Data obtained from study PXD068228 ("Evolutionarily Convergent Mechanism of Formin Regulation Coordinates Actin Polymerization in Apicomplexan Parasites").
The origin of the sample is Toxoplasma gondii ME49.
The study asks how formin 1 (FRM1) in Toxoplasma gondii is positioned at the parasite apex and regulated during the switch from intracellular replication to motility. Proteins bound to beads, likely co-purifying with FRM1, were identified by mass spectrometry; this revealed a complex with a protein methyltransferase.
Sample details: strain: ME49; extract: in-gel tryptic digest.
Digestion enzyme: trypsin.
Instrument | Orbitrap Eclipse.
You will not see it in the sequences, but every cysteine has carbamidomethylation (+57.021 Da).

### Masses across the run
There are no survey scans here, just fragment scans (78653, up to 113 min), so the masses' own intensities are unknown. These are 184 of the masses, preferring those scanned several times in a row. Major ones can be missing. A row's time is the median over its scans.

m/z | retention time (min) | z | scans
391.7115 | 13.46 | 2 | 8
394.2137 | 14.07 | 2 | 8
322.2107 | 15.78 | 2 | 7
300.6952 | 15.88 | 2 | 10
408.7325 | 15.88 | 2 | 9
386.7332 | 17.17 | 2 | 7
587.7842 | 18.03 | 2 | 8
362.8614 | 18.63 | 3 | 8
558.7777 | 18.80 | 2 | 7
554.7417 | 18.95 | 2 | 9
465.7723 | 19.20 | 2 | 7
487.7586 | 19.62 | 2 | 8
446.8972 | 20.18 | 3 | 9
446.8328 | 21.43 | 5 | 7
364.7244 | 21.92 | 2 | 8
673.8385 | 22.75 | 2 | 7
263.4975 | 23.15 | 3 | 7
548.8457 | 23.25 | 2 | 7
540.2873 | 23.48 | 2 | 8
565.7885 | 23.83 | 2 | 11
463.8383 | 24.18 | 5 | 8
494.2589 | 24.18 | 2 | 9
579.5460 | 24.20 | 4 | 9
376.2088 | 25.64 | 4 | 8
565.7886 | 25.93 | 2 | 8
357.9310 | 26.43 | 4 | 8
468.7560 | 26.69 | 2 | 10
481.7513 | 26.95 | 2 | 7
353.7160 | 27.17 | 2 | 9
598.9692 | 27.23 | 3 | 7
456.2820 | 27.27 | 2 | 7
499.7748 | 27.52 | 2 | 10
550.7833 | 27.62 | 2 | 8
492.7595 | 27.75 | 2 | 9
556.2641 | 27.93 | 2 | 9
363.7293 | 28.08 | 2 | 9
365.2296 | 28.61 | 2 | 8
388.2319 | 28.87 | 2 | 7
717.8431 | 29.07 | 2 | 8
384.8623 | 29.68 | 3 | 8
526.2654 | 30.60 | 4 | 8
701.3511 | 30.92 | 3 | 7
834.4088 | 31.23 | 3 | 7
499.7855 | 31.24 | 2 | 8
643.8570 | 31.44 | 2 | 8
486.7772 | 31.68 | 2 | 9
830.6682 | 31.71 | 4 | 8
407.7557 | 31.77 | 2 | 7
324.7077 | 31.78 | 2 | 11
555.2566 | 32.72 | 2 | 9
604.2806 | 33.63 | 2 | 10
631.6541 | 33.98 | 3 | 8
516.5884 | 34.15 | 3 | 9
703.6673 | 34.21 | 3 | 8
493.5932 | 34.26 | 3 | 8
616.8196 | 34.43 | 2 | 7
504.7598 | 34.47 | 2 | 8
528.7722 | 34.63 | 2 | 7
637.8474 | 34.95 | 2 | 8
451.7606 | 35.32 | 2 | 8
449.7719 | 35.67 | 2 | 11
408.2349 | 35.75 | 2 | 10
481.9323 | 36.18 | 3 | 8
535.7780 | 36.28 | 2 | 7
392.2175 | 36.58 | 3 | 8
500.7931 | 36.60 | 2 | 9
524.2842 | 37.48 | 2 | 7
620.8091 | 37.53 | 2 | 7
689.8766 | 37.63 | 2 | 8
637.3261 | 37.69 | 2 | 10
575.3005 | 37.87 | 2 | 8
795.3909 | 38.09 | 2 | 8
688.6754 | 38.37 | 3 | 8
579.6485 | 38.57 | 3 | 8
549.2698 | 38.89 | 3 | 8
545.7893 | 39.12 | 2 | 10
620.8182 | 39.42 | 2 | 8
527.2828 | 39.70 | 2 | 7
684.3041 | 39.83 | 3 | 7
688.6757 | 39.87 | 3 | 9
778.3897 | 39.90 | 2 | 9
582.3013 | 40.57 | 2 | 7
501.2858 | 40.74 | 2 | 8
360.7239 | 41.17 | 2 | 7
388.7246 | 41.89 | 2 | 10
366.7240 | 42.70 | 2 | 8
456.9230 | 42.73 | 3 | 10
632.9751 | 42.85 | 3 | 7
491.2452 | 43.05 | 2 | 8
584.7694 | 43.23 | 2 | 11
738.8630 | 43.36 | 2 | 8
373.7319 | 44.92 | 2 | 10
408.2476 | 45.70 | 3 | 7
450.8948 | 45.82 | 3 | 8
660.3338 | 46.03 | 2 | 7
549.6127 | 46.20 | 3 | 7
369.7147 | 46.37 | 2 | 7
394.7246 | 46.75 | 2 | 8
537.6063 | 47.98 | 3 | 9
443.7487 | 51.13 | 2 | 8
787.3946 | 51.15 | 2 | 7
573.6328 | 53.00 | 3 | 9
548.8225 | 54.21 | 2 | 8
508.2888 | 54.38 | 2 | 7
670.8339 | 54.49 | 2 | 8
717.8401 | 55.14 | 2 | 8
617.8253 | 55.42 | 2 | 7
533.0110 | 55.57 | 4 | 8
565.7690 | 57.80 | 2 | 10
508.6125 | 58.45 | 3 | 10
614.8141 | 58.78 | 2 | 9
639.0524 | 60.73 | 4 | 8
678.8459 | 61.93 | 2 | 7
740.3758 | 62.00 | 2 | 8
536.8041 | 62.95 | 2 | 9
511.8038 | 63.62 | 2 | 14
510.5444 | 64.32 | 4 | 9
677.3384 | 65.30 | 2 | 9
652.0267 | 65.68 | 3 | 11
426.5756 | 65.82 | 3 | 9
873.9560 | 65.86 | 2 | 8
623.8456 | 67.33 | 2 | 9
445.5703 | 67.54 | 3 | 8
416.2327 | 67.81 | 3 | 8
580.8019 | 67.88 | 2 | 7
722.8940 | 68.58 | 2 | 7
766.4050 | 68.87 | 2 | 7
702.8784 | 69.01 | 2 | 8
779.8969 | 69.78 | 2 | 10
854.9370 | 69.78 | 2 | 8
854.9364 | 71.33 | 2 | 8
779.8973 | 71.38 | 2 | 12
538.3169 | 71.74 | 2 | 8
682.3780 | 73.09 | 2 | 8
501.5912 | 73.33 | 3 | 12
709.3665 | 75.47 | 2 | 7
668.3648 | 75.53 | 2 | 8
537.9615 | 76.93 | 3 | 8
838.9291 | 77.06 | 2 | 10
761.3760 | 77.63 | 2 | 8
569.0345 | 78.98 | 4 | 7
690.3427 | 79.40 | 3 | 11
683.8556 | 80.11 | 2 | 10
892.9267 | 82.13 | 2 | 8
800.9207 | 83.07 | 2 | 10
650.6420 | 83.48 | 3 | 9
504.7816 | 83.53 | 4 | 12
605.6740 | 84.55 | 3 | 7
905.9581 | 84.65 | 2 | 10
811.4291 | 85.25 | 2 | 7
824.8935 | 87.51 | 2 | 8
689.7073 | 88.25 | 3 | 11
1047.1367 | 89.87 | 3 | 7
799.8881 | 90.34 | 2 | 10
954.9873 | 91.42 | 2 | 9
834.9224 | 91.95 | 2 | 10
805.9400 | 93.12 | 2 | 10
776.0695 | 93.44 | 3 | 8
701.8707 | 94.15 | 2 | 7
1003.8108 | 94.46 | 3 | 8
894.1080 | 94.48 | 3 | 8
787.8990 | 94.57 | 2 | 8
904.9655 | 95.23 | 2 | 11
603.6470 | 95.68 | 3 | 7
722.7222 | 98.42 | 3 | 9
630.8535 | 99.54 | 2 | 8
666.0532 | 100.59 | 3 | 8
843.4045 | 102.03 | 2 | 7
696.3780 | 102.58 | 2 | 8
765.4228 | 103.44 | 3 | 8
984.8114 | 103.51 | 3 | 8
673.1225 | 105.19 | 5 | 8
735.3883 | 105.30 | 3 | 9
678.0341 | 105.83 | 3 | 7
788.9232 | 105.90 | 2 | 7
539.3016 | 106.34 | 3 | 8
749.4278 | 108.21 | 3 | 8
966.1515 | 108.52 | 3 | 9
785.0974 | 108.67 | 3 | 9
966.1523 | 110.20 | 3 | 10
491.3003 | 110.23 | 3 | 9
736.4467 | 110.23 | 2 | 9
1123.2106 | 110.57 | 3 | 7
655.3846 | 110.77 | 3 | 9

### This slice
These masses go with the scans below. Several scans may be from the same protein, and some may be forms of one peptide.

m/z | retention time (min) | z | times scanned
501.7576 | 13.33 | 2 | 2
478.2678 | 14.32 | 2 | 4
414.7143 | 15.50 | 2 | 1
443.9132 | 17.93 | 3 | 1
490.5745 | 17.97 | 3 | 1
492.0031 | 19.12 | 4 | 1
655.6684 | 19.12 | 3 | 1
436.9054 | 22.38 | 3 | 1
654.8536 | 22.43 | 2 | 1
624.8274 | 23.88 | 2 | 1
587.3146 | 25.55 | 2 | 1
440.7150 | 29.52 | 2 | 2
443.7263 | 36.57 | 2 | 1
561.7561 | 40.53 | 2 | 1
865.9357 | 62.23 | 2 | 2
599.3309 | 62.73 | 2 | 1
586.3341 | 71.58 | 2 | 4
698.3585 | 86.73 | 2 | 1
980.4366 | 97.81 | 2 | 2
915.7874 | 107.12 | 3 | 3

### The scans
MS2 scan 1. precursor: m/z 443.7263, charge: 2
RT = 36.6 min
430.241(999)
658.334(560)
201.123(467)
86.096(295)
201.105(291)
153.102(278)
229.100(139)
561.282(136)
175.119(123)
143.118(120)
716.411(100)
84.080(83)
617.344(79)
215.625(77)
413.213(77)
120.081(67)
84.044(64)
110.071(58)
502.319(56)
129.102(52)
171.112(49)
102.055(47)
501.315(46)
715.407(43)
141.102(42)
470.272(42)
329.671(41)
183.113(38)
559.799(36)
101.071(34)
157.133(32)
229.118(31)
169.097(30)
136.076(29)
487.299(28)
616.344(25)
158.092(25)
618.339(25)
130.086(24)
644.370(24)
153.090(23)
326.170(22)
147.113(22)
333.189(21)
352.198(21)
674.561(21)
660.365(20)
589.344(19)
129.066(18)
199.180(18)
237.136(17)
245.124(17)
Explained peaks: 175.119 = y1 +R, 333.189 = y3 +AS, 430.241 = y4 +P, 215.625 = y4^2, 561.282 = y5 +M, 658.334 = y6 +P, 329.671 = y6^2, 229.118 = b2 +DL, 326.170 = b3 +P, 158.092 = y1-NH3, 245.124 = y2-NH3, 413.213 = y4-NH3, 201.123 = a2, 141.102 = internal-PA-CO, 169.097 = internal-PA, 201.105 = internal-PM-CO, 229.100 = internal-PM, 86.096 = imm. L/I
Peptide: DLPMPASR
Match confidence: near certain
Source protein: Uncharacterized protein (TGME49_257430, A0A125YXV7)

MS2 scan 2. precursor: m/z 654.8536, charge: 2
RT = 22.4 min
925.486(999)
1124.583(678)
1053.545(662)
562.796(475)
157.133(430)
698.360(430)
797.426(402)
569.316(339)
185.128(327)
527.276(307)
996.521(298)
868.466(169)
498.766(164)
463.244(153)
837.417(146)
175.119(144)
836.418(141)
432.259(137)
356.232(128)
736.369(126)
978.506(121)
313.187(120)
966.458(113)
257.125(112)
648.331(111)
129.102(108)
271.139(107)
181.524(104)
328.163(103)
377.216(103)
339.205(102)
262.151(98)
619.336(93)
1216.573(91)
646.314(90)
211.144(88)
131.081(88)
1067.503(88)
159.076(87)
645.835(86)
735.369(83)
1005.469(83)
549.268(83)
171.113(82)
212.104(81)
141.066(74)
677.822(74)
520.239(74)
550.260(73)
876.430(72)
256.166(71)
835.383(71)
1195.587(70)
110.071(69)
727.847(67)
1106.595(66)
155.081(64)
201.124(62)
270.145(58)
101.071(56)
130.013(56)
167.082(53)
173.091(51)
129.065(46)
Explained peaks: 175.119 = y1 +R, 432.259 = y4 +SAV, 569.316 = y5 +H, 698.360 = y6 +E, 797.426 = y7 +V, 868.466 = y8 +A, 925.486 = y9 +G, 463.244 = y9^2, 996.521 = y10 +A, 498.766 = y10^2, 1053.545 = y11 +G, 527.276 = y11^2, 1124.583 = y12 +A, 562.796 = y12^2, 619.336 = y13^2 +L, 185.128 = b2 +AL, 256.166 = b3 +A, 313.187 = b4 +G, 978.506 = y10-H2O, 157.133 = a2, 101.071 = internal-AG-CO, 129.065 = internal-AG, 131.081 = internal-SA-CO, 141.066 = internal-SA-H2O, 159.076 = internal-SA, 171.113 = internal-AV, 257.125 = internal-AGAG, 110.071 = imm. H
Peptide: ALAGAGAVEHSAVR
Match confidence: near certain
Source protein: Uncharacterized protein (TGME49_257430, A0A125YXV7)

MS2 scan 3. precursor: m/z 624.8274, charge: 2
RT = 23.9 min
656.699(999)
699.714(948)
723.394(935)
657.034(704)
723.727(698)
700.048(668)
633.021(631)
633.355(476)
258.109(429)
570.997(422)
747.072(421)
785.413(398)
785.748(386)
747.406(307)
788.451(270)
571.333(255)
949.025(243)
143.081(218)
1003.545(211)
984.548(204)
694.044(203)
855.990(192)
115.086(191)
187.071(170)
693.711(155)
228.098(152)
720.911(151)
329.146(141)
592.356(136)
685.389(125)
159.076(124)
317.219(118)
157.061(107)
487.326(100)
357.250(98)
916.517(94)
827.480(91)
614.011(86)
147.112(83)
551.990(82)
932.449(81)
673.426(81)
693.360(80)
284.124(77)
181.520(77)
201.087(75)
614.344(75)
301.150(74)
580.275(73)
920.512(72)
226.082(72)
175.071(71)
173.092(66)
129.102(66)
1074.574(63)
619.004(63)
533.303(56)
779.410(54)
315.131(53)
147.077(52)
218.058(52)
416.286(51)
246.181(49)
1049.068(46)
Explained peaks: 147.112 = y1 +K, 246.181 = y2 +V, 317.219 = y3 +A, 416.286 = y4 +V, 487.326 = y5 +A, 673.426 = y7 +SV, 788.451 = y8 +D, 916.517 = y9 +Q, 1003.545 = y10 +S, 1074.574 = y11 +A, 175.071 = b2 +SS, 932.449 = b10, 129.102 = y1-H2O, 157.061 = b2-H2O, 228.098 = b3-H2O, 315.131 = b4-H2O, 147.077 = a2
Peptide: SSASQDSVAVAVK
Match confidence: very likely
Source protein: Uncharacterized protein (TGME49_257430, A0A125YXV7)

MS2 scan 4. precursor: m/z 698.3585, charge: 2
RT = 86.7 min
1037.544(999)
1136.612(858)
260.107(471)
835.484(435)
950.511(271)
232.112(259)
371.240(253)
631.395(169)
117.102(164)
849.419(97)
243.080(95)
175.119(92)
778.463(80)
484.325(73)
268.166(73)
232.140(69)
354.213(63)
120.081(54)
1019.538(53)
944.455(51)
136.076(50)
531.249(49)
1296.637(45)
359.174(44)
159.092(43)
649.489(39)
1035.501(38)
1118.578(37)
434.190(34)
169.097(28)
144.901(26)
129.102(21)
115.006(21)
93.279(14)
Explained peaks: 175.119 = y1 +R, 371.240 = y3 +PV, 484.325 = y4 +L, 631.395 = y5 +F, 778.463 = y6 +F, 835.484 = y7 +G, 950.511 = y8 +D, 1037.544 = y9 +S, 1136.612 = y10 +V, 1296.637 = y11 +C, 260.107 = b2 +VC, 359.174 = b3 +V, 354.213 = y3-NH3, 1019.538 = y9-H2O, 232.112 = a2, 120.081 = imm. F
Peptide: VCVSDGFFLPVR
Match confidence: near certain
Source protein: Uncharacterized protein (TGME49_257430, A0A125YXV7)

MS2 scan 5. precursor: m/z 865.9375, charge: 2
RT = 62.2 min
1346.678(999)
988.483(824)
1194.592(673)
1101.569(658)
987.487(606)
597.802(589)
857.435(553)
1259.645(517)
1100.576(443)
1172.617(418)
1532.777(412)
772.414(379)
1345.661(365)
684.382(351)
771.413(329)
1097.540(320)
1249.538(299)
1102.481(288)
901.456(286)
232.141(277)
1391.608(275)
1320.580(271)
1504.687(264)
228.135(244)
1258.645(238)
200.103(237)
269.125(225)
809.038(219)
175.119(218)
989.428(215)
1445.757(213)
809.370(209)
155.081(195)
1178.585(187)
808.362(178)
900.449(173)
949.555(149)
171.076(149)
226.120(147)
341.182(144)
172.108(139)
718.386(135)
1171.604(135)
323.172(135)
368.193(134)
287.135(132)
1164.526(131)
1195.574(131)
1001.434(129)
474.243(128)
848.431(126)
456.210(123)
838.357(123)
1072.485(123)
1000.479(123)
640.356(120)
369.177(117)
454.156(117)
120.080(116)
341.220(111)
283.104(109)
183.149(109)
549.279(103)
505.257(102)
Explained peaks: 175.119 = y1 +R, 232.141 = y2 +G, 474.243 = y6, 684.382 = y8 +PL, 771.413 = y9 +S, 900.449 = y10 +E, 987.487 = y11 +S, 1100.576 = y12 +L, 1171.604 = y13 +A, 1258.645 = y14 +S, 1345.661 = y15 +S, 200.103 = b2 +QA, 287.135 = b3 +S, 269.125 = b3-H2O, 368.193 = b4-H2O, 369.177 = b4-NH3, 456.210 = b5-NH3, 172.108 = a2, 857.435 = parent-NH3^2, 228.135 = internal-LGG
Peptide: QASVSSALSESPLGGAGGR
Match confidence: near certain
Source protein: Uncharacterized protein (TGME49_257430, A0A125YXV7)

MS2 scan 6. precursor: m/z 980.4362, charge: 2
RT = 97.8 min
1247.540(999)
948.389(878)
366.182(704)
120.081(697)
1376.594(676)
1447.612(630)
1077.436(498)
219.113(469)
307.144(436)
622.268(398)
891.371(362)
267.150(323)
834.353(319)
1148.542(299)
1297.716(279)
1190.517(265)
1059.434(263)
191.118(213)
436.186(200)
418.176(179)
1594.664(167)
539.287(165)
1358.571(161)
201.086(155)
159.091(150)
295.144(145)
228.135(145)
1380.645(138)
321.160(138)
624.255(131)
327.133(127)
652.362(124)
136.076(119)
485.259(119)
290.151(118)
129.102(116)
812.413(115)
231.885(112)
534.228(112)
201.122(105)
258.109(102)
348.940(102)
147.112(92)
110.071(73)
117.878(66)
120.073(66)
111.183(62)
Explained peaks: 147.112 = y1 +K, 307.144 = y2 +C, 436.186 = y3 +E, 622.268 = y4 +W, 834.353 = y6 +PD, 891.371 = y7 +G, 948.389 = y8 +G, 1077.436 = y9 +E, 1190.517 = y10 +L, 1247.540 = y11 +G, 1376.594 = y12 +E, 1447.612 = y13 +A, 1594.664 = y14 +F, 219.113 = b2 +AF, 366.182 = b3 +F, 129.102 = y1-H2O, 418.176 = y3-H2O, 1059.434 = y9-H2O, 1358.571 = y12-H2O, 191.118 = a2, 201.086 = internal-AE, 258.109 = internal-AEG, 267.150 = internal-FF-CO, 295.144 = internal-FF, 327.133 = internal-GGPD, 120.081 = imm. F, 159.091 = imm. W
Peptide: AFFFAEGLEGGPDWECK
Match confidence: near certain
Source protein: Uncharacterized protein (TGME49_257430, A0A125YXV7)

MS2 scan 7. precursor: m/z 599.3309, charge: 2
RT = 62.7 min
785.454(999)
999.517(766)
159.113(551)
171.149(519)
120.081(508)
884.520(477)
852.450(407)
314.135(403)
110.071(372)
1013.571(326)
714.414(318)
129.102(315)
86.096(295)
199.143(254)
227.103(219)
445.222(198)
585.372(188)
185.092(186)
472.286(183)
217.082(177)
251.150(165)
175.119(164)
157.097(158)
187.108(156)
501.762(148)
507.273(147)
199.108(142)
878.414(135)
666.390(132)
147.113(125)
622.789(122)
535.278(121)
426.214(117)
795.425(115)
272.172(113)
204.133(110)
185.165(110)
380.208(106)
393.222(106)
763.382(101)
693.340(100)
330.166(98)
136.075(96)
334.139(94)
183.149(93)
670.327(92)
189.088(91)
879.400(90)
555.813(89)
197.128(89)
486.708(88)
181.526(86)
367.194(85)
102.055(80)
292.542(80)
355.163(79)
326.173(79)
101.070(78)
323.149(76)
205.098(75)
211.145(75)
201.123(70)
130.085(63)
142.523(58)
Explained peaks: 175.119 = y1 +R, 272.172 = y2 +P, 472.286 = y4 +SL, 585.372 = y5 +L, 714.414 = y6 +E, 785.454 = y7 +A, 884.520 = y8 +V, 1013.571 = y9 +E, 555.813 = y10^2 +P, 185.092 = b2 +SP, 314.135 = b3 +E, 157.097 = a2, 326.173 = internal-PEV, 330.166 = internal-ELS, 86.096 = imm. L/I, 102.055 = imm. E
Peptide: SPEVAELSLPR
Match confidence: very likely
Source protein: Uncharacterized protein (TGME49_257430, A0A125YXV7)

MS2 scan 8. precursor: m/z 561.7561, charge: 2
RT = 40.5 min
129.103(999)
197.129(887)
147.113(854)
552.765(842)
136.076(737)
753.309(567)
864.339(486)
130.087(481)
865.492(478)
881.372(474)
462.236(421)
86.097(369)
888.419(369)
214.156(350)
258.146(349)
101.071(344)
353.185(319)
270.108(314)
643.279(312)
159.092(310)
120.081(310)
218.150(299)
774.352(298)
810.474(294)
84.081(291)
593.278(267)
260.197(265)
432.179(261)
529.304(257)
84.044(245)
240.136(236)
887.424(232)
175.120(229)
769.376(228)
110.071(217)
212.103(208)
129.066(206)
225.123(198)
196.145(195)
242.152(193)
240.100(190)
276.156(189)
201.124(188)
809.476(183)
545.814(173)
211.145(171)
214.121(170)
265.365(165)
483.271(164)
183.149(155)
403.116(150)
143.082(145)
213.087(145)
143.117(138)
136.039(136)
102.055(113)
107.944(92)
Explained peaks: 147.113 = y1 +K, 276.156 = y2 +E, 462.236 = y3 +W, 593.278 = y4 +M, 753.309 = y5 +C, 881.372 = y6 +Q, 242.152 = b2 +QL, 129.103 = y1-H2O, 130.087 = y1-NH3, 258.146 = y2-H2O, 864.339 = y6-NH3, 432.179 = y6-H2O^2, 225.123 = b2-NH3, 353.185 = b3-NH3, 101.071 = a1, 214.156 = a2, 84.044 = imm. E-H2O, 84.081 = imm. K-NH3, 86.097 = imm. L/I, 102.055 = imm. E, 159.092 = imm. W
Peptide: QLQCMWEK
Match confidence: near certain
Source protein: Uncharacterized protein (TGME49_257430, A0A125YXV7)

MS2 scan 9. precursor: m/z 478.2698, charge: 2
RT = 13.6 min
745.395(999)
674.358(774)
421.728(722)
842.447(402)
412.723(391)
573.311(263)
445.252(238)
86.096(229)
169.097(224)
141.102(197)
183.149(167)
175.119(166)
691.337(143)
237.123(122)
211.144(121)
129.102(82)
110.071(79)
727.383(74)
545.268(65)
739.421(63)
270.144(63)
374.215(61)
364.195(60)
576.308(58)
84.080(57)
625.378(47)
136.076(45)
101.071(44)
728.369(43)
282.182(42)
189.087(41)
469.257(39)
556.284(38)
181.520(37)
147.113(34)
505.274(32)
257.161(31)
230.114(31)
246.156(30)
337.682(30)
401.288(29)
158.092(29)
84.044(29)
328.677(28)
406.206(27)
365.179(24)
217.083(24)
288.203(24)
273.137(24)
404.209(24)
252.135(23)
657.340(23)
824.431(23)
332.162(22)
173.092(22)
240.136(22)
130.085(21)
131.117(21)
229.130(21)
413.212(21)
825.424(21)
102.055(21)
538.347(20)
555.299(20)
Explained peaks: 175.119 = y1 +R, 246.156 = y2 +A, 374.215 = y3 +Q, 445.252 = y4 +A, 573.311 = y5 +Q, 674.358 = y6 +T, 337.682 = y6^2, 745.395 = y7 +A, 842.447 = y8 +P, 421.728 = y8^2, 211.144 = b2 +LP, 282.182 = b3 +A, 158.092 = y1-NH3, 229.130 = y2-NH3, 556.284 = y5-NH3, 328.677 = y6-H2O^2, 727.383 = y7-H2O, 728.369 = y7-NH3, 364.195 = y7-H2O^2, 824.431 = y8-H2O, 825.424 = y8-NH3, 412.723 = y8-H2O^2, 413.212 = y8-NH3^2, 183.149 = a2, 141.102 = internal-PA-CO, 169.097 = internal-PA, 173.092 = internal-AT, 230.114 = internal-TQ, 252.135 = internal-PAT-H2O, 270.144 = internal-PAT, 84.044 = imm. Q-NH3, 86.096 = imm. L/I, 101.071 = imm. Q
Peptide: LPATQAQAR
Match confidence: near certain
Source protein: Uncharacterized protein (TGME49_257430, A0A125YXV7)
Probably co-isolated: SENSHLLR (2+), giving 217.083 = b2, 288.203 = y2, 401.288 = y3, 538.347 = y4, 625.378 = y5, 739.421 = y6

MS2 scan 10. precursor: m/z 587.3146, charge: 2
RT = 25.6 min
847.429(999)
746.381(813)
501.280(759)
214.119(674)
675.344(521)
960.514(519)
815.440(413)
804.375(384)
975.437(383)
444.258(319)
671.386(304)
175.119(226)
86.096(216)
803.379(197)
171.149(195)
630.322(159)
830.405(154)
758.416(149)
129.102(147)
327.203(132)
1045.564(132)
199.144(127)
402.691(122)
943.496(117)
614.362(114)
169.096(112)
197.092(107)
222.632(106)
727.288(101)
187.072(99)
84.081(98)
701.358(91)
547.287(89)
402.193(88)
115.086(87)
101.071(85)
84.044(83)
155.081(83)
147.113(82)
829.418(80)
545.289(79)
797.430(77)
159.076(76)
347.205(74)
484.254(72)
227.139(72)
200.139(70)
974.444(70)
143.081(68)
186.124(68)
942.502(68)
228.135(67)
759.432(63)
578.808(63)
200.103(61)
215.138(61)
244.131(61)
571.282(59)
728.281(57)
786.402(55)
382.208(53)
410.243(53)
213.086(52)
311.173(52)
Explained peaks: 175.119 = y1 +R, 675.344 = y7, 746.381 = y8 +A, 847.429 = y9 +T, 960.514 = y10 +L, 214.119 = b2 +VN, 327.203 = b3 +L, 571.282 = y6-NH3, 829.418 = y9-H2O, 830.405 = y9-NH3, 942.502 = y10-H2O, 197.092 = b2-NH3, 410.243 = b4-H2O, 186.124 = a2, 578.808 = parent-NH3^2, 159.076 = internal-AS, 169.096 = internal-PA, 200.139 = internal-NL-CO, 215.138 = internal-LT, 228.135 = internal-NL, 86.096 = imm. L/I
Peptide: VNLTASPASSAR
Match confidence: very likely
Source protein: Uncharacterized protein (TGME49_257430, A0A125YXV7)
Probably co-isolated: AATGEEGEAQGSGLGPATR (3+), giving 143.081 = b2, 244.131 = b3, 347.205 = y3, 444.258 = y4, 501.280 = y5, 614.362 = y6, 671.386 = y7, 758.416 = y8, 815.440 = y9, 943.496 = y10

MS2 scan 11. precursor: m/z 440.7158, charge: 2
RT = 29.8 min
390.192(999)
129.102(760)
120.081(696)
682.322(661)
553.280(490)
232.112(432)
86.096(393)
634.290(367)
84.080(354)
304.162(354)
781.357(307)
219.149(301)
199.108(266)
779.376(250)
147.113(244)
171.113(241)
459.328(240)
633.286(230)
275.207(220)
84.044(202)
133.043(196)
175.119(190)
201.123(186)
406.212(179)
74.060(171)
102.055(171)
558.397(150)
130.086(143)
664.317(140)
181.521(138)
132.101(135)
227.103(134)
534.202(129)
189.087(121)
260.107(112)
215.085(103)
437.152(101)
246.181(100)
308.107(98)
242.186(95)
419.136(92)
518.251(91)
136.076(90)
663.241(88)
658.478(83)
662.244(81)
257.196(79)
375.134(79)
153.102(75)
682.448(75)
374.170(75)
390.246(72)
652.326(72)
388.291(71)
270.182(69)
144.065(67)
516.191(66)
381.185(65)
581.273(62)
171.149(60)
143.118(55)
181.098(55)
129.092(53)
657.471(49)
Explained peaks: 147.113 = y1 +K, 246.181 = y2 +V, 406.212 = y3 +C, 553.280 = y4 +F, 682.322 = y5 +E, 779.376 = y6 +P, 390.192 = y6^2, 199.108 = b2 +TP, 129.102 = y1-H2O, 130.086 = y1-NH3, 664.317 = y5-H2O, 381.185 = y6-H2O^2, 181.098 = b2-H2O, 74.060 = a1, 171.113 = a2, 374.170 = internal-PEF, 419.136 = internal-EFC-H2O, 437.152 = internal-EFC, 534.202 = internal-PEFC, 84.044 = imm. E-H2O, 84.080 = imm. K-NH3, 102.055 = imm. E, 120.081 = imm. F, 133.043 = imm. C(cam)
Peptide: TPEFCVK
Match confidence: near certain
Source protein: Uncharacterized protein (TGME49_257430, A0A125YXV7)
Probably co-isolated: CVDTGEVVAIKK (3+), giving 260.107 = b2, 275.207 = y2, 375.134 = b3, 388.291 = y3, 459.328 = y4, 558.397 = y5, 662.244 = b6

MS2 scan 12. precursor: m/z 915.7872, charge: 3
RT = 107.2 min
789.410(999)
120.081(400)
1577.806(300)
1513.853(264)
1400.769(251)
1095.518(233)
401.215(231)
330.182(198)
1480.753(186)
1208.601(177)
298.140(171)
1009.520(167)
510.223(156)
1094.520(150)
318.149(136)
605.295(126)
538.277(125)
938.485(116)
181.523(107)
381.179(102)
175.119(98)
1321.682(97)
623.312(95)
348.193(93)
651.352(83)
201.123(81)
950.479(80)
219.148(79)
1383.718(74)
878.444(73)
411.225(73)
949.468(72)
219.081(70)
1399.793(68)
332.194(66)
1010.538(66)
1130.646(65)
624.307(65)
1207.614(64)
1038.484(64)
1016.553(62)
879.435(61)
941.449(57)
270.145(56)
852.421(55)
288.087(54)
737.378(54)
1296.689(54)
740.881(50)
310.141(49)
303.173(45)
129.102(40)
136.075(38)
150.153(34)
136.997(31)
Explained peaks: 175.119 = y1 +R, 401.215 = y3 +PE, 538.277 = y4 +H, 651.352 = y5 +L, 938.485 = y7 +TW, 1009.520 = y8 +A, 1296.689 = y11 +TSV, 1383.718 = y12 +S, 1480.753 = y13 +P, 740.881 = y13^2, 1577.806 = y14 +P, 789.410 = y14^2, 201.123 = b2 +LS, 348.193 = b3 +F, 330.182 = b3-H2O, 120.081 = imm. F
Peptide: LSFVSSLDDGFPPSTSVATWLHPER
Match confidence: near certain
Source protein: Uncharacterized protein (TGME49_257430, A0A125YXV7)

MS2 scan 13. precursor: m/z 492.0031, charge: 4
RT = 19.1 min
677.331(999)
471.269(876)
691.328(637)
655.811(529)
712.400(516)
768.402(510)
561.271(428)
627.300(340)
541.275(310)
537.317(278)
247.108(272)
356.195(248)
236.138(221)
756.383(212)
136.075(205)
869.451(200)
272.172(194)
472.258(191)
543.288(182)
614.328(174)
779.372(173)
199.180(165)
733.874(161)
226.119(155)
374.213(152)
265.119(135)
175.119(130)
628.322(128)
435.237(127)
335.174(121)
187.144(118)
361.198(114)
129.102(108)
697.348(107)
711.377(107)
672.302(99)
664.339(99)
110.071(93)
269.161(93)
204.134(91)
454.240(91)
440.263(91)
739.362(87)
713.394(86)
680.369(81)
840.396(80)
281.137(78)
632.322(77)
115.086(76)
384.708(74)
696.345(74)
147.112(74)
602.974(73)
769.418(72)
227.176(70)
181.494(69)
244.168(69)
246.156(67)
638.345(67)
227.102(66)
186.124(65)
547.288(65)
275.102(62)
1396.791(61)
Explained peaks: 175.119 = y1 +R, 246.156 = y2 +A, 374.213 = y3 +Q, 471.269 = y4 +P, 236.138 = y4^2, 712.400 = y7 +GAL, 602.974 = y17^3, 869.451 = b8, 435.237 = b8^2, 541.275 = b10^2 +PD, 627.300 = b12^2 +GD, 655.811 = b13^2 +G, 691.328 = b14^2 +A, 454.240 = y4-NH3, 561.271 = b11-NH3^2, 739.362 = b15-NH3^2, 226.119 = internal-PQ
Peptide: ASTAERPRPDGDGALPQAR
Match confidence: near certain
Source protein: Uncharacterized protein (TGME49_257430, A0A125YXV7)

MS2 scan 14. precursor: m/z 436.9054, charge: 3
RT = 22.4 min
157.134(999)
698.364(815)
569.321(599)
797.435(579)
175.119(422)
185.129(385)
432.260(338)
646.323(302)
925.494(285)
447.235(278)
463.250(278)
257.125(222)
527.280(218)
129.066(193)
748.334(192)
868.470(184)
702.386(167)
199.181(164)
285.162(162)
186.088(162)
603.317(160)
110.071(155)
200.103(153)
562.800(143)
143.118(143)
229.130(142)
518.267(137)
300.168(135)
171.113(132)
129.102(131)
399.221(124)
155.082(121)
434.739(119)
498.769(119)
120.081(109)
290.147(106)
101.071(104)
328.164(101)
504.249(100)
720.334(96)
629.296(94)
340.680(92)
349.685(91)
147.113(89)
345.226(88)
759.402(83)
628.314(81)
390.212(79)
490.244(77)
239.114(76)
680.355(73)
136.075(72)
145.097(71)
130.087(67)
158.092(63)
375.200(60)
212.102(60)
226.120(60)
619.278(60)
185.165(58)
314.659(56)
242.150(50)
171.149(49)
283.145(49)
Same neutral mass as scan 2, in a different charge state and at about the same time. The peaks in common include scan 2's y6, y7, y8, y9, y9^2, y10^2, y11^2 and y12^2.
Explained peaks: 175.119 = y1 +R, 345.226 = y3 +AV, 432.260 = y4 +S, 569.321 = y5 +H, 285.162 = y5^2, 698.364 = y6 +E, 349.685 = y6^2, 797.435 = y7 +V, 399.221 = y7^2, 868.470 = y8 +A, 434.739 = y8^2, 925.494 = y9 +G, 463.250 = y9^2, 498.769 = y10^2 +A, 527.280 = y11^2 +G, 562.800 = y12^2 +A, 185.129 = b2 +AL, 518.267 = b12^2, 158.092 = y1-NH3, 680.355 = y6-H2O, 340.680 = y6-H2O^2, 390.212 = y7-H2O^2, 157.134 = a2, 101.071 = internal-AG-CO, 129.066 = internal-AG, 143.118 = internal-AV-CO, 171.113 = internal-AV, 186.088 = internal-GAG, 200.103 = internal-AGA, 242.150 = internal-LAG, 257.125 = internal-AGAG, 110.071 = imm. H
Peptide: ALAGAGAVEHSAVR
Match confidence: near certain
Source protein: Uncharacterized protein (TGME49_257430, A0A125YXV7)

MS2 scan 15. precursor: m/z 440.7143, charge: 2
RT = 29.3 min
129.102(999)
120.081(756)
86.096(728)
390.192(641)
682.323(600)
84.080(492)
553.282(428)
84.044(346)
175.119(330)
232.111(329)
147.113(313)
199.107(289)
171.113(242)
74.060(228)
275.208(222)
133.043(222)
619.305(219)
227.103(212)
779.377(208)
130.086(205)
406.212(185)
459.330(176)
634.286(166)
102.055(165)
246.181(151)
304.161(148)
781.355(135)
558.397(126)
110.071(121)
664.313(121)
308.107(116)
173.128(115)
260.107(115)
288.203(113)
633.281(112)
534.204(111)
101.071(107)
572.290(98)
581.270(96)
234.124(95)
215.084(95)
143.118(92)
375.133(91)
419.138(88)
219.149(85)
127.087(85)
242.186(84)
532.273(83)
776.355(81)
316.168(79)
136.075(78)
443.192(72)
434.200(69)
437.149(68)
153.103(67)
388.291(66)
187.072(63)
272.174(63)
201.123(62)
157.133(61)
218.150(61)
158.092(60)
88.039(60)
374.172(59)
The same precursor as scan 11. The peaks in common include that scan's b2, y1, y2, y3, y4, y5, y6 and y6^2.
Explained peaks: 147.113 = y1 +K, 246.181 = y2 +V, 406.212 = y3 +C, 553.282 = y4 +F, 682.323 = y5 +E, 779.377 = y6 +P, 390.192 = y6^2, 199.107 = b2 +TP, 129.102 = y1-H2O, 130.086 = y1-NH3, 664.313 = y5-H2O, 74.060 = a1, 171.113 = a2, 374.172 = internal-PEF, 419.138 = internal-EFC-H2O, 437.149 = internal-EFC, 534.204 = internal-PEFC, 84.044 = imm. E-H2O, 84.080 = imm. K-NH3, 102.055 = imm. E, 120.081 = imm. F, 133.043 = imm. C(cam)
Peptide: TPEFCVK
Match confidence: near certain
Source protein: Uncharacterized protein (TGME49_257430, A0A125YXV7)
Probably co-isolated: CVDTGEVVAIKK (3+), giving 260.107 = b2, 275.208 = y2, 375.133 = b3, 388.291 = y3, 459.330 = y4, 558.397 = y5

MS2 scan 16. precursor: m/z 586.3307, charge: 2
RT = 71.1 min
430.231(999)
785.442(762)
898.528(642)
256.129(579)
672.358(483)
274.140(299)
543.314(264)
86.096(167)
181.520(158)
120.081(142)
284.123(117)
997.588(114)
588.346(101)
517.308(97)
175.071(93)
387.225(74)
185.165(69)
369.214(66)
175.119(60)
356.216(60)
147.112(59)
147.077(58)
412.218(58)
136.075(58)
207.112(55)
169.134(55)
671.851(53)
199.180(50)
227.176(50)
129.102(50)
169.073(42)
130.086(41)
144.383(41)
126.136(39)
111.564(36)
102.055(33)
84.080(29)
Explained peaks: 147.112 = y1 +K, 430.231 = y4 +PGE, 543.314 = y5 +L, 672.358 = y6 +E, 785.442 = y7 +L, 898.528 = y8 +L, 997.588 = y9 +V, 175.071 = b2 +SS, 274.140 = b3 +V, 387.225 = b4 +L, 129.102 = y1-H2O, 130.086 = y1-NH3, 412.218 = y4-H2O, 256.129 = b3-H2O, 369.214 = b4-H2O, 147.077 = a2, 199.180 = internal-LL-CO, 227.176 = internal-LL, 284.123 = internal-PGE, 356.216 = internal-LLE, 84.080 = imm. K-NH3, 86.096 = imm. L/I, 102.055 = imm. E
Peptide: SSVLLELPGEK
Match confidence: near certain
Source protein: Uncharacterized protein (TGME49_257430, A0A125YXV7)

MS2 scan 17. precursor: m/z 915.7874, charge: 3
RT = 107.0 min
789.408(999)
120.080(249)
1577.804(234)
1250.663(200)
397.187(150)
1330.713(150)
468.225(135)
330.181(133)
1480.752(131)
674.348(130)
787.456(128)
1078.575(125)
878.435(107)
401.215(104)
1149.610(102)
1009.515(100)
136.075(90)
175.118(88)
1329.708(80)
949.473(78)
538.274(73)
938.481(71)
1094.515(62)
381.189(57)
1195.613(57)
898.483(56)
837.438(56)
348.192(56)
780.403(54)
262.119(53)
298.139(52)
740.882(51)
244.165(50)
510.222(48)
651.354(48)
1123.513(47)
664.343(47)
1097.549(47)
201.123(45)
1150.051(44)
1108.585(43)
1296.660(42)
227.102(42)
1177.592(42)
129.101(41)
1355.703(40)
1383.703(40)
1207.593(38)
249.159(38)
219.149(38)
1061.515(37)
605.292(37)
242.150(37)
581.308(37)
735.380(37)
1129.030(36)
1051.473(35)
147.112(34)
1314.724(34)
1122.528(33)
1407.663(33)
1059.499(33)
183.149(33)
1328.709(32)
Same precursor as scan 12 and at about the same time. Shared peaks include that scan's y7, y8, y11, y12, y13, y13^2, y14 and y14^2.
Explained peaks: 175.118 = y1 +R, 401.215 = y3 +PE, 538.274 = y4 +H, 651.354 = y5 +L, 837.438 = y6 +W, 938.481 = y7 +T, 1009.515 = y8 +A, 1108.585 = y9 +V, 1195.613 = y10 +S, 1296.660 = y11 +T, 1383.703 = y12 +S, 1480.752 = y13 +P, 740.882 = y13^2, 1577.804 = y14 +P, 789.408 = y14^2, 1150.051 = y21^2, 201.123 = b2 +LS, 348.192 = b3 +F, 1177.592 = y10-H2O, 780.403 = y14-H2O^2, 330.181 = b3-H2O, 227.102 = internal-PE, 120.080 = imm. F
Peptide: LSFVSSLDDGFPPSTSVATWLHPER
Match confidence: near certain
Source protein: Uncharacterized protein (TGME49_257430, A0A125YXV7)

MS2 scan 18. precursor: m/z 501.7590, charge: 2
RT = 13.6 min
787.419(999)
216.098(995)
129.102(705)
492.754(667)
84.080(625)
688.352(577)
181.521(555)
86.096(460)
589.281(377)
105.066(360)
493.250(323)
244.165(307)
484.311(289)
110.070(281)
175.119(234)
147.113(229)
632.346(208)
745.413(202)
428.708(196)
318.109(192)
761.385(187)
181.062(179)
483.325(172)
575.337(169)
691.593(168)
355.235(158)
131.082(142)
Explained peaks: 147.113 = y1 +K, 244.165 = y2 +P, 589.281 = y5 +EES, 688.352 = y6 +V, 787.419 = y7 +V, 216.098 = b2 +SQ, 129.102 = y1-H2O, 492.754 = parent-H2O^2, 493.250 = parent-NH3^2, 84.080 = imm. K-NH3
Peptide: SQVVEESPK
Match confidence: near certain
Source protein: Uncharacterized protein (TGME49_257430, A0A125YXV7)

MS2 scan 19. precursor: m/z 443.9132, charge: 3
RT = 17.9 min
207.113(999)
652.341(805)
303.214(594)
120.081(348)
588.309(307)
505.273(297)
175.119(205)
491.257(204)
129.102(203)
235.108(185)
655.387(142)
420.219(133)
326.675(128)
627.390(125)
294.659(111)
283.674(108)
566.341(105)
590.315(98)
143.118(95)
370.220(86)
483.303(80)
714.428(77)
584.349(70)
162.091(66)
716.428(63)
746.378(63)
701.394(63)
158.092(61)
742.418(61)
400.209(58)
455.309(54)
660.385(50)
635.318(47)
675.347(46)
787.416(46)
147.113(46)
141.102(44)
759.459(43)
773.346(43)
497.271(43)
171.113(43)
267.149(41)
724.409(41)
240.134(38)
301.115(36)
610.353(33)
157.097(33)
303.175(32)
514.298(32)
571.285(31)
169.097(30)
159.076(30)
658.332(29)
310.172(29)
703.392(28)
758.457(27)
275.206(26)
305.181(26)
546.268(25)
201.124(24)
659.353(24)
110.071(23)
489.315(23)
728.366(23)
Relative to scan 10, the neutral mass is about 156.10 Da heavier. Shared peaks include scan 10's y1, y7 and y8. Shifted by that mass: that scan's b2 to 370.220 (b3 here), b3 to 483.303 (b4 here).
Explained peaks: 175.119 = y1 +R, 420.219 = y4 +SSA, 491.257 = y5 +A, 588.309 = y6 +P, 294.659 = y6^2, 675.347 = y7 +S, 746.378 = y8 +A, 370.220 = b3 +RVN, 483.303 = b4 +L, 584.349 = b5 +T, 655.387 = b6 +A, 742.418 = b7 +S, 158.092 = y1-NH3, 571.285 = y6-NH3, 728.366 = y8-H2O, 120.081 = b2-NH3^2, 566.341 = b5-H2O, 283.674 = b5-H2O^2, 724.409 = b7-H2O, 455.309 = a4, 627.390 = a6, 714.428 = a7
Peptide: RVNLTASPASSAR
Match confidence: near certain
Source protein: Uncharacterized protein (TGME49_257430, A0A125YXV7)

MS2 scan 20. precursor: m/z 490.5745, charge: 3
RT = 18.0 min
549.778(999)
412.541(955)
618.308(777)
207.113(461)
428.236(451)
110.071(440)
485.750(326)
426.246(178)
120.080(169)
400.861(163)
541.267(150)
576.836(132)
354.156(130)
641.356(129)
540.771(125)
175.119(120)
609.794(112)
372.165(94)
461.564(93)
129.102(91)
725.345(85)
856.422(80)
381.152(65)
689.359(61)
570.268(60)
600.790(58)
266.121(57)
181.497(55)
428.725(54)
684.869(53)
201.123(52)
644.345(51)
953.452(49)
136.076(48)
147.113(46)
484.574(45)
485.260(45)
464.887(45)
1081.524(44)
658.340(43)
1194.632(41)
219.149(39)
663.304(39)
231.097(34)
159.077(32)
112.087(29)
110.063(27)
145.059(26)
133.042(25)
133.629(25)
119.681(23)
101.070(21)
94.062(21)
Explained peaks: 175.119 = y1 +R, 426.246 = y4 +PGP, 428.236 = y7^2 +LCR, 485.750 = y8^2 +D, 549.778 = y9^2 +Q, 618.308 = y10^2 +H, 412.541 = y10^3, 461.564 = y11^3 +F, 372.165 = b3 +SFH, 725.345 = y6-NH3, 1081.524 = y9-NH3, 540.771 = y9-H2O^2, 541.267 = y9-NH3^2, 609.794 = y10-NH3^2, 354.156 = b3-H2O, 207.113 = a2, 484.574 = parent-H2O^3, 381.152 = internal-HQD, 101.070 = imm. Q, 110.071 = imm. H, 112.087 = imm. R-NH3, 120.080 = imm. F, 133.042 = imm. C(cam)
Peptide: SFHQDLCRPGPR
Match confidence: near certain
Source protein: Uncharacterized protein (TGME49_257430, A0A125YXV7)

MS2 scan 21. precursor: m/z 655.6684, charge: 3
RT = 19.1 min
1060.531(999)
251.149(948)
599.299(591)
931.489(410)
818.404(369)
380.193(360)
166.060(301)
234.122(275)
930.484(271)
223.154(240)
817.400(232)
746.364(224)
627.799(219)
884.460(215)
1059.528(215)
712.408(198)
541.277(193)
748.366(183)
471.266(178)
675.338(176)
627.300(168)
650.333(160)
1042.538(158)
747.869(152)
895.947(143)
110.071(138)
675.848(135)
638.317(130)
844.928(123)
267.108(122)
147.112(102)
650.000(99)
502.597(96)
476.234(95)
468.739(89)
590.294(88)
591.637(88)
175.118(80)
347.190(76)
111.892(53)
Same neutral mass as scan 13, in a different charge state and at about the same time. Recurring here: scan 13's b10^2, b12^2, y1, y4 and y7.
Explained peaks: 175.118 = y1 +R, 471.266 = y4 +PQA, 712.408 = y7 +GAL, 884.460 = y9 +GD, 675.338 = y13^2, 541.277 = b10^2, 627.300 = b12^2 +GD, 747.869 = b15^2 +GAL, 895.947 = b18^2 +PQA, 844.928 = y16-NH3^2, 650.000 = parent-NH3^3, 627.799 = b12^2 iso1, 650.333 = parent-NH3^3 iso1, 748.366 = b15^2 iso1
Peptide: ASTAERPRPDGDGALPQAR
Match confidence: very likely
Source protein: Uncharacterized protein (TGME49_257430, A0A125YXV7)
Probably co-isolated: LHELAAAQEAEK (2+), giving 147.112 = y1, 251.149 = b2, 347.190 = y3, 380.193 = b3, 476.234 = y4, 746.364 = y7, 817.400 = y8, 930.484 = y9, 1059.528 = y10

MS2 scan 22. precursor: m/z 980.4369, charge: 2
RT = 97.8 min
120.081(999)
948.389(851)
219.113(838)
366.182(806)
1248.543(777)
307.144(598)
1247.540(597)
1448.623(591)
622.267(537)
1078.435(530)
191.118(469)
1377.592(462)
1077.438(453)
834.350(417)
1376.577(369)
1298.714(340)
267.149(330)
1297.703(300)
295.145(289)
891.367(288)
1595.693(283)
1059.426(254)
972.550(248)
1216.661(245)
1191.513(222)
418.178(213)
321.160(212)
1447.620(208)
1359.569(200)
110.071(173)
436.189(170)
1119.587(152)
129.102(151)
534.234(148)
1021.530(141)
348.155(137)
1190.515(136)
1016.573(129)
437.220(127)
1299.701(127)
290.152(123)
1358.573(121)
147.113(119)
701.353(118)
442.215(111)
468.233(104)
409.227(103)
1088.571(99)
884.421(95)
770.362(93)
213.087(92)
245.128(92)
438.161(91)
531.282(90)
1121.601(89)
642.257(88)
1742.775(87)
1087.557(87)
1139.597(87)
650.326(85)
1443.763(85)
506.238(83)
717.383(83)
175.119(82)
The same precursor as scan 6 and at about the same time. The peaks in common include scan 6's y6, y7, y8, y9, y10, y11, y12 and y13.
Explained peaks: 147.113 = y1 +K, 307.144 = y2 +C, 436.189 = y3 +E, 622.267 = y4 +W, 834.350 = y6 +PD, 891.367 = y7 +G, 948.389 = y8 +G, 1077.438 = y9 +E, 1190.515 = y10 +L, 1247.540 = y11 +G, 1376.577 = y12 +E, 1447.620 = y13 +A, 219.113 = b2 +AF, 366.182 = b3 +F, 770.362 = b7, 129.102 = y1-H2O, 418.178 = y3-H2O, 1059.426 = y9-H2O, 1358.573 = y12-H2O, 1359.569 = y12-NH3, 191.118 = a2, 213.087 = internal-PD, 267.149 = internal-FF-CO, 295.145 = internal-FF, 348.155 = internal-FAE, 442.215 = internal-FFF, 120.081 = imm. F, 1078.435 = y9 iso1, 1248.543 = y11 iso1
Peptide: AFFFAEGLEGGPDWECK
Match confidence: near certain
Source protein: Uncharacterized protein (TGME49_257430, A0A125YXV7)

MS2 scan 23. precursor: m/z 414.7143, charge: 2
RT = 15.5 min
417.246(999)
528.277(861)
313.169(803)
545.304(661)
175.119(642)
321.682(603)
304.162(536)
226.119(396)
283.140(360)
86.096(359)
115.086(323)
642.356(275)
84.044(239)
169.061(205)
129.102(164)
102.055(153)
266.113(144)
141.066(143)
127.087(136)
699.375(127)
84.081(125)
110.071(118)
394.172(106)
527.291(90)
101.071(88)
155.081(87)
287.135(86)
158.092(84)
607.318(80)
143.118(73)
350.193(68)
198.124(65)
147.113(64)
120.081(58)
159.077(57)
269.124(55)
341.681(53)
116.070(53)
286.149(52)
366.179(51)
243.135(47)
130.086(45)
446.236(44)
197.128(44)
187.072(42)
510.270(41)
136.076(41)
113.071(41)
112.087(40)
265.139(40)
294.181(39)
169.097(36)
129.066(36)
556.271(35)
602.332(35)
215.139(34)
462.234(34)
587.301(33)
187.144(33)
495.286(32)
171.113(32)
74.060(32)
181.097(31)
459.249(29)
Explained peaks: 175.119 = y1 +R, 304.162 = y2 +E, 417.246 = y3 +L, 545.304 = y4 +Q, 642.356 = y5 +P, 321.682 = y5^2, 699.375 = y6 +G, 350.193 = y6^2, 187.072 = b2 +EG, 158.092 = y1-NH3, 286.149 = y2-H2O, 287.135 = y2-NH3, 527.291 = y4-H2O, 528.277 = y4-NH3, 313.169 = y5-NH3^2, 341.681 = y6-NH3^2, 169.061 = b2-H2O, 266.113 = b3-H2O, 394.172 = b4-H2O, 102.055 = a1, 159.077 = a2, 127.087 = internal-GP-CO, 155.081 = internal-GP, 198.124 = internal-PQ-CO, 215.139 = internal-LE-CO, 226.119 = internal-PQ, 243.135 = internal-LE, 283.140 = internal-GPQ, 84.044 = imm. E-H2O, 86.096 = imm. L/I, 101.071 = imm. Q, 112.087 = imm. R-NH3
Peptide: EGPQLER
Match confidence: near certain
Source protein: Uncharacterized protein (TGME49_257430, A0A125YXV7)

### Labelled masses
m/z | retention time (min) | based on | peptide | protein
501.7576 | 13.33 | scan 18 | SQVVEESPK | Uncharacterized protein (A0A125YXV7)
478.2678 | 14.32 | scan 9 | LPATQAQAR | Uncharacterized protein (A0A125YXV7)
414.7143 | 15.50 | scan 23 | EGPQLER | Uncharacterized protein (A0A125YXV7)
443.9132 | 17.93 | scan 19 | RVNLTASPASSAR | Uncharacterized protein (A0A125YXV7)
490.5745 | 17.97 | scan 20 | SFHQDLCRPGPR | Uncharacterized protein (A0A125YXV7)
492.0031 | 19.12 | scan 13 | ASTAERPRPDGDGALPQAR | Uncharacterized protein (A0A125YXV7)
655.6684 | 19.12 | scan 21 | ASTAERPRPDGDGALPQAR | Uncharacterized protein (A0A125YXV7)
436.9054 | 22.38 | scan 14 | ALAGAGAVEHSAVR | Uncharacterized protein (A0A125YXV7)
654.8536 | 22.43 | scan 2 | ALAGAGAVEHSAVR | Uncharacterized protein (A0A125YXV7)
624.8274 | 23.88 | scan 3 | SSASQDSVAVAVK | Uncharacterized protein (A0A125YXV7)
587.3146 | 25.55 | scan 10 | VNLTASPASSAR | Uncharacterized protein (A0A125YXV7)
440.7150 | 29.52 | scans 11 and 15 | TPEFCVK | Uncharacterized protein (A0A125YXV7)
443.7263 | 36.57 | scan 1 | DLPMPASR | Uncharacterized protein (A0A125YXV7)
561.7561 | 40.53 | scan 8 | QLQCMWEK | Uncharacterized protein (A0A125YXV7)
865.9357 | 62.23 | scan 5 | QASVSSALSESPLGGAGGR | Uncharacterized protein (A0A125YXV7)
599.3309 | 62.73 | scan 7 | SPEVAELSLPR | Uncharacterized protein (A0A125YXV7)
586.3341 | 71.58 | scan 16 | SSVLLELPGEK | Uncharacterized protein (A0A125YXV7)
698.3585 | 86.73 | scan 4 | VCVSDGFFLPVR | Uncharacterized protein (A0A125YXV7)
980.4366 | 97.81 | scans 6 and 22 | AFFFAEGLEGGPDWECK | Uncharacterized protein (A0A125YXV7)
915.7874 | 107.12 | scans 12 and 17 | LSFVSSLDDGFPPSTSVATWLHPER | Uncharacterized protein (A0A125YXV7)

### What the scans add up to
- Scans 1, 2, 3, 4, 5, 6, 7, 8, 9, 10, 11, 12, 13, 14, 15, 16, 17, 18, 19, 20, 21, 22 and 23: 18 peptides of Uncharacterized protein (TGME49_257430, A0A125YXV7). These scans cover residues 949-957, 1082-1100, 1157-1167, 1178-1191, 1213-1225, 1406-1424, 1502-1514, 1591-1601, 1644-1667, 1672-1690, 1696-1707, 1807-1823, 1872-1879 and 1892-1916 of its 2250 residues.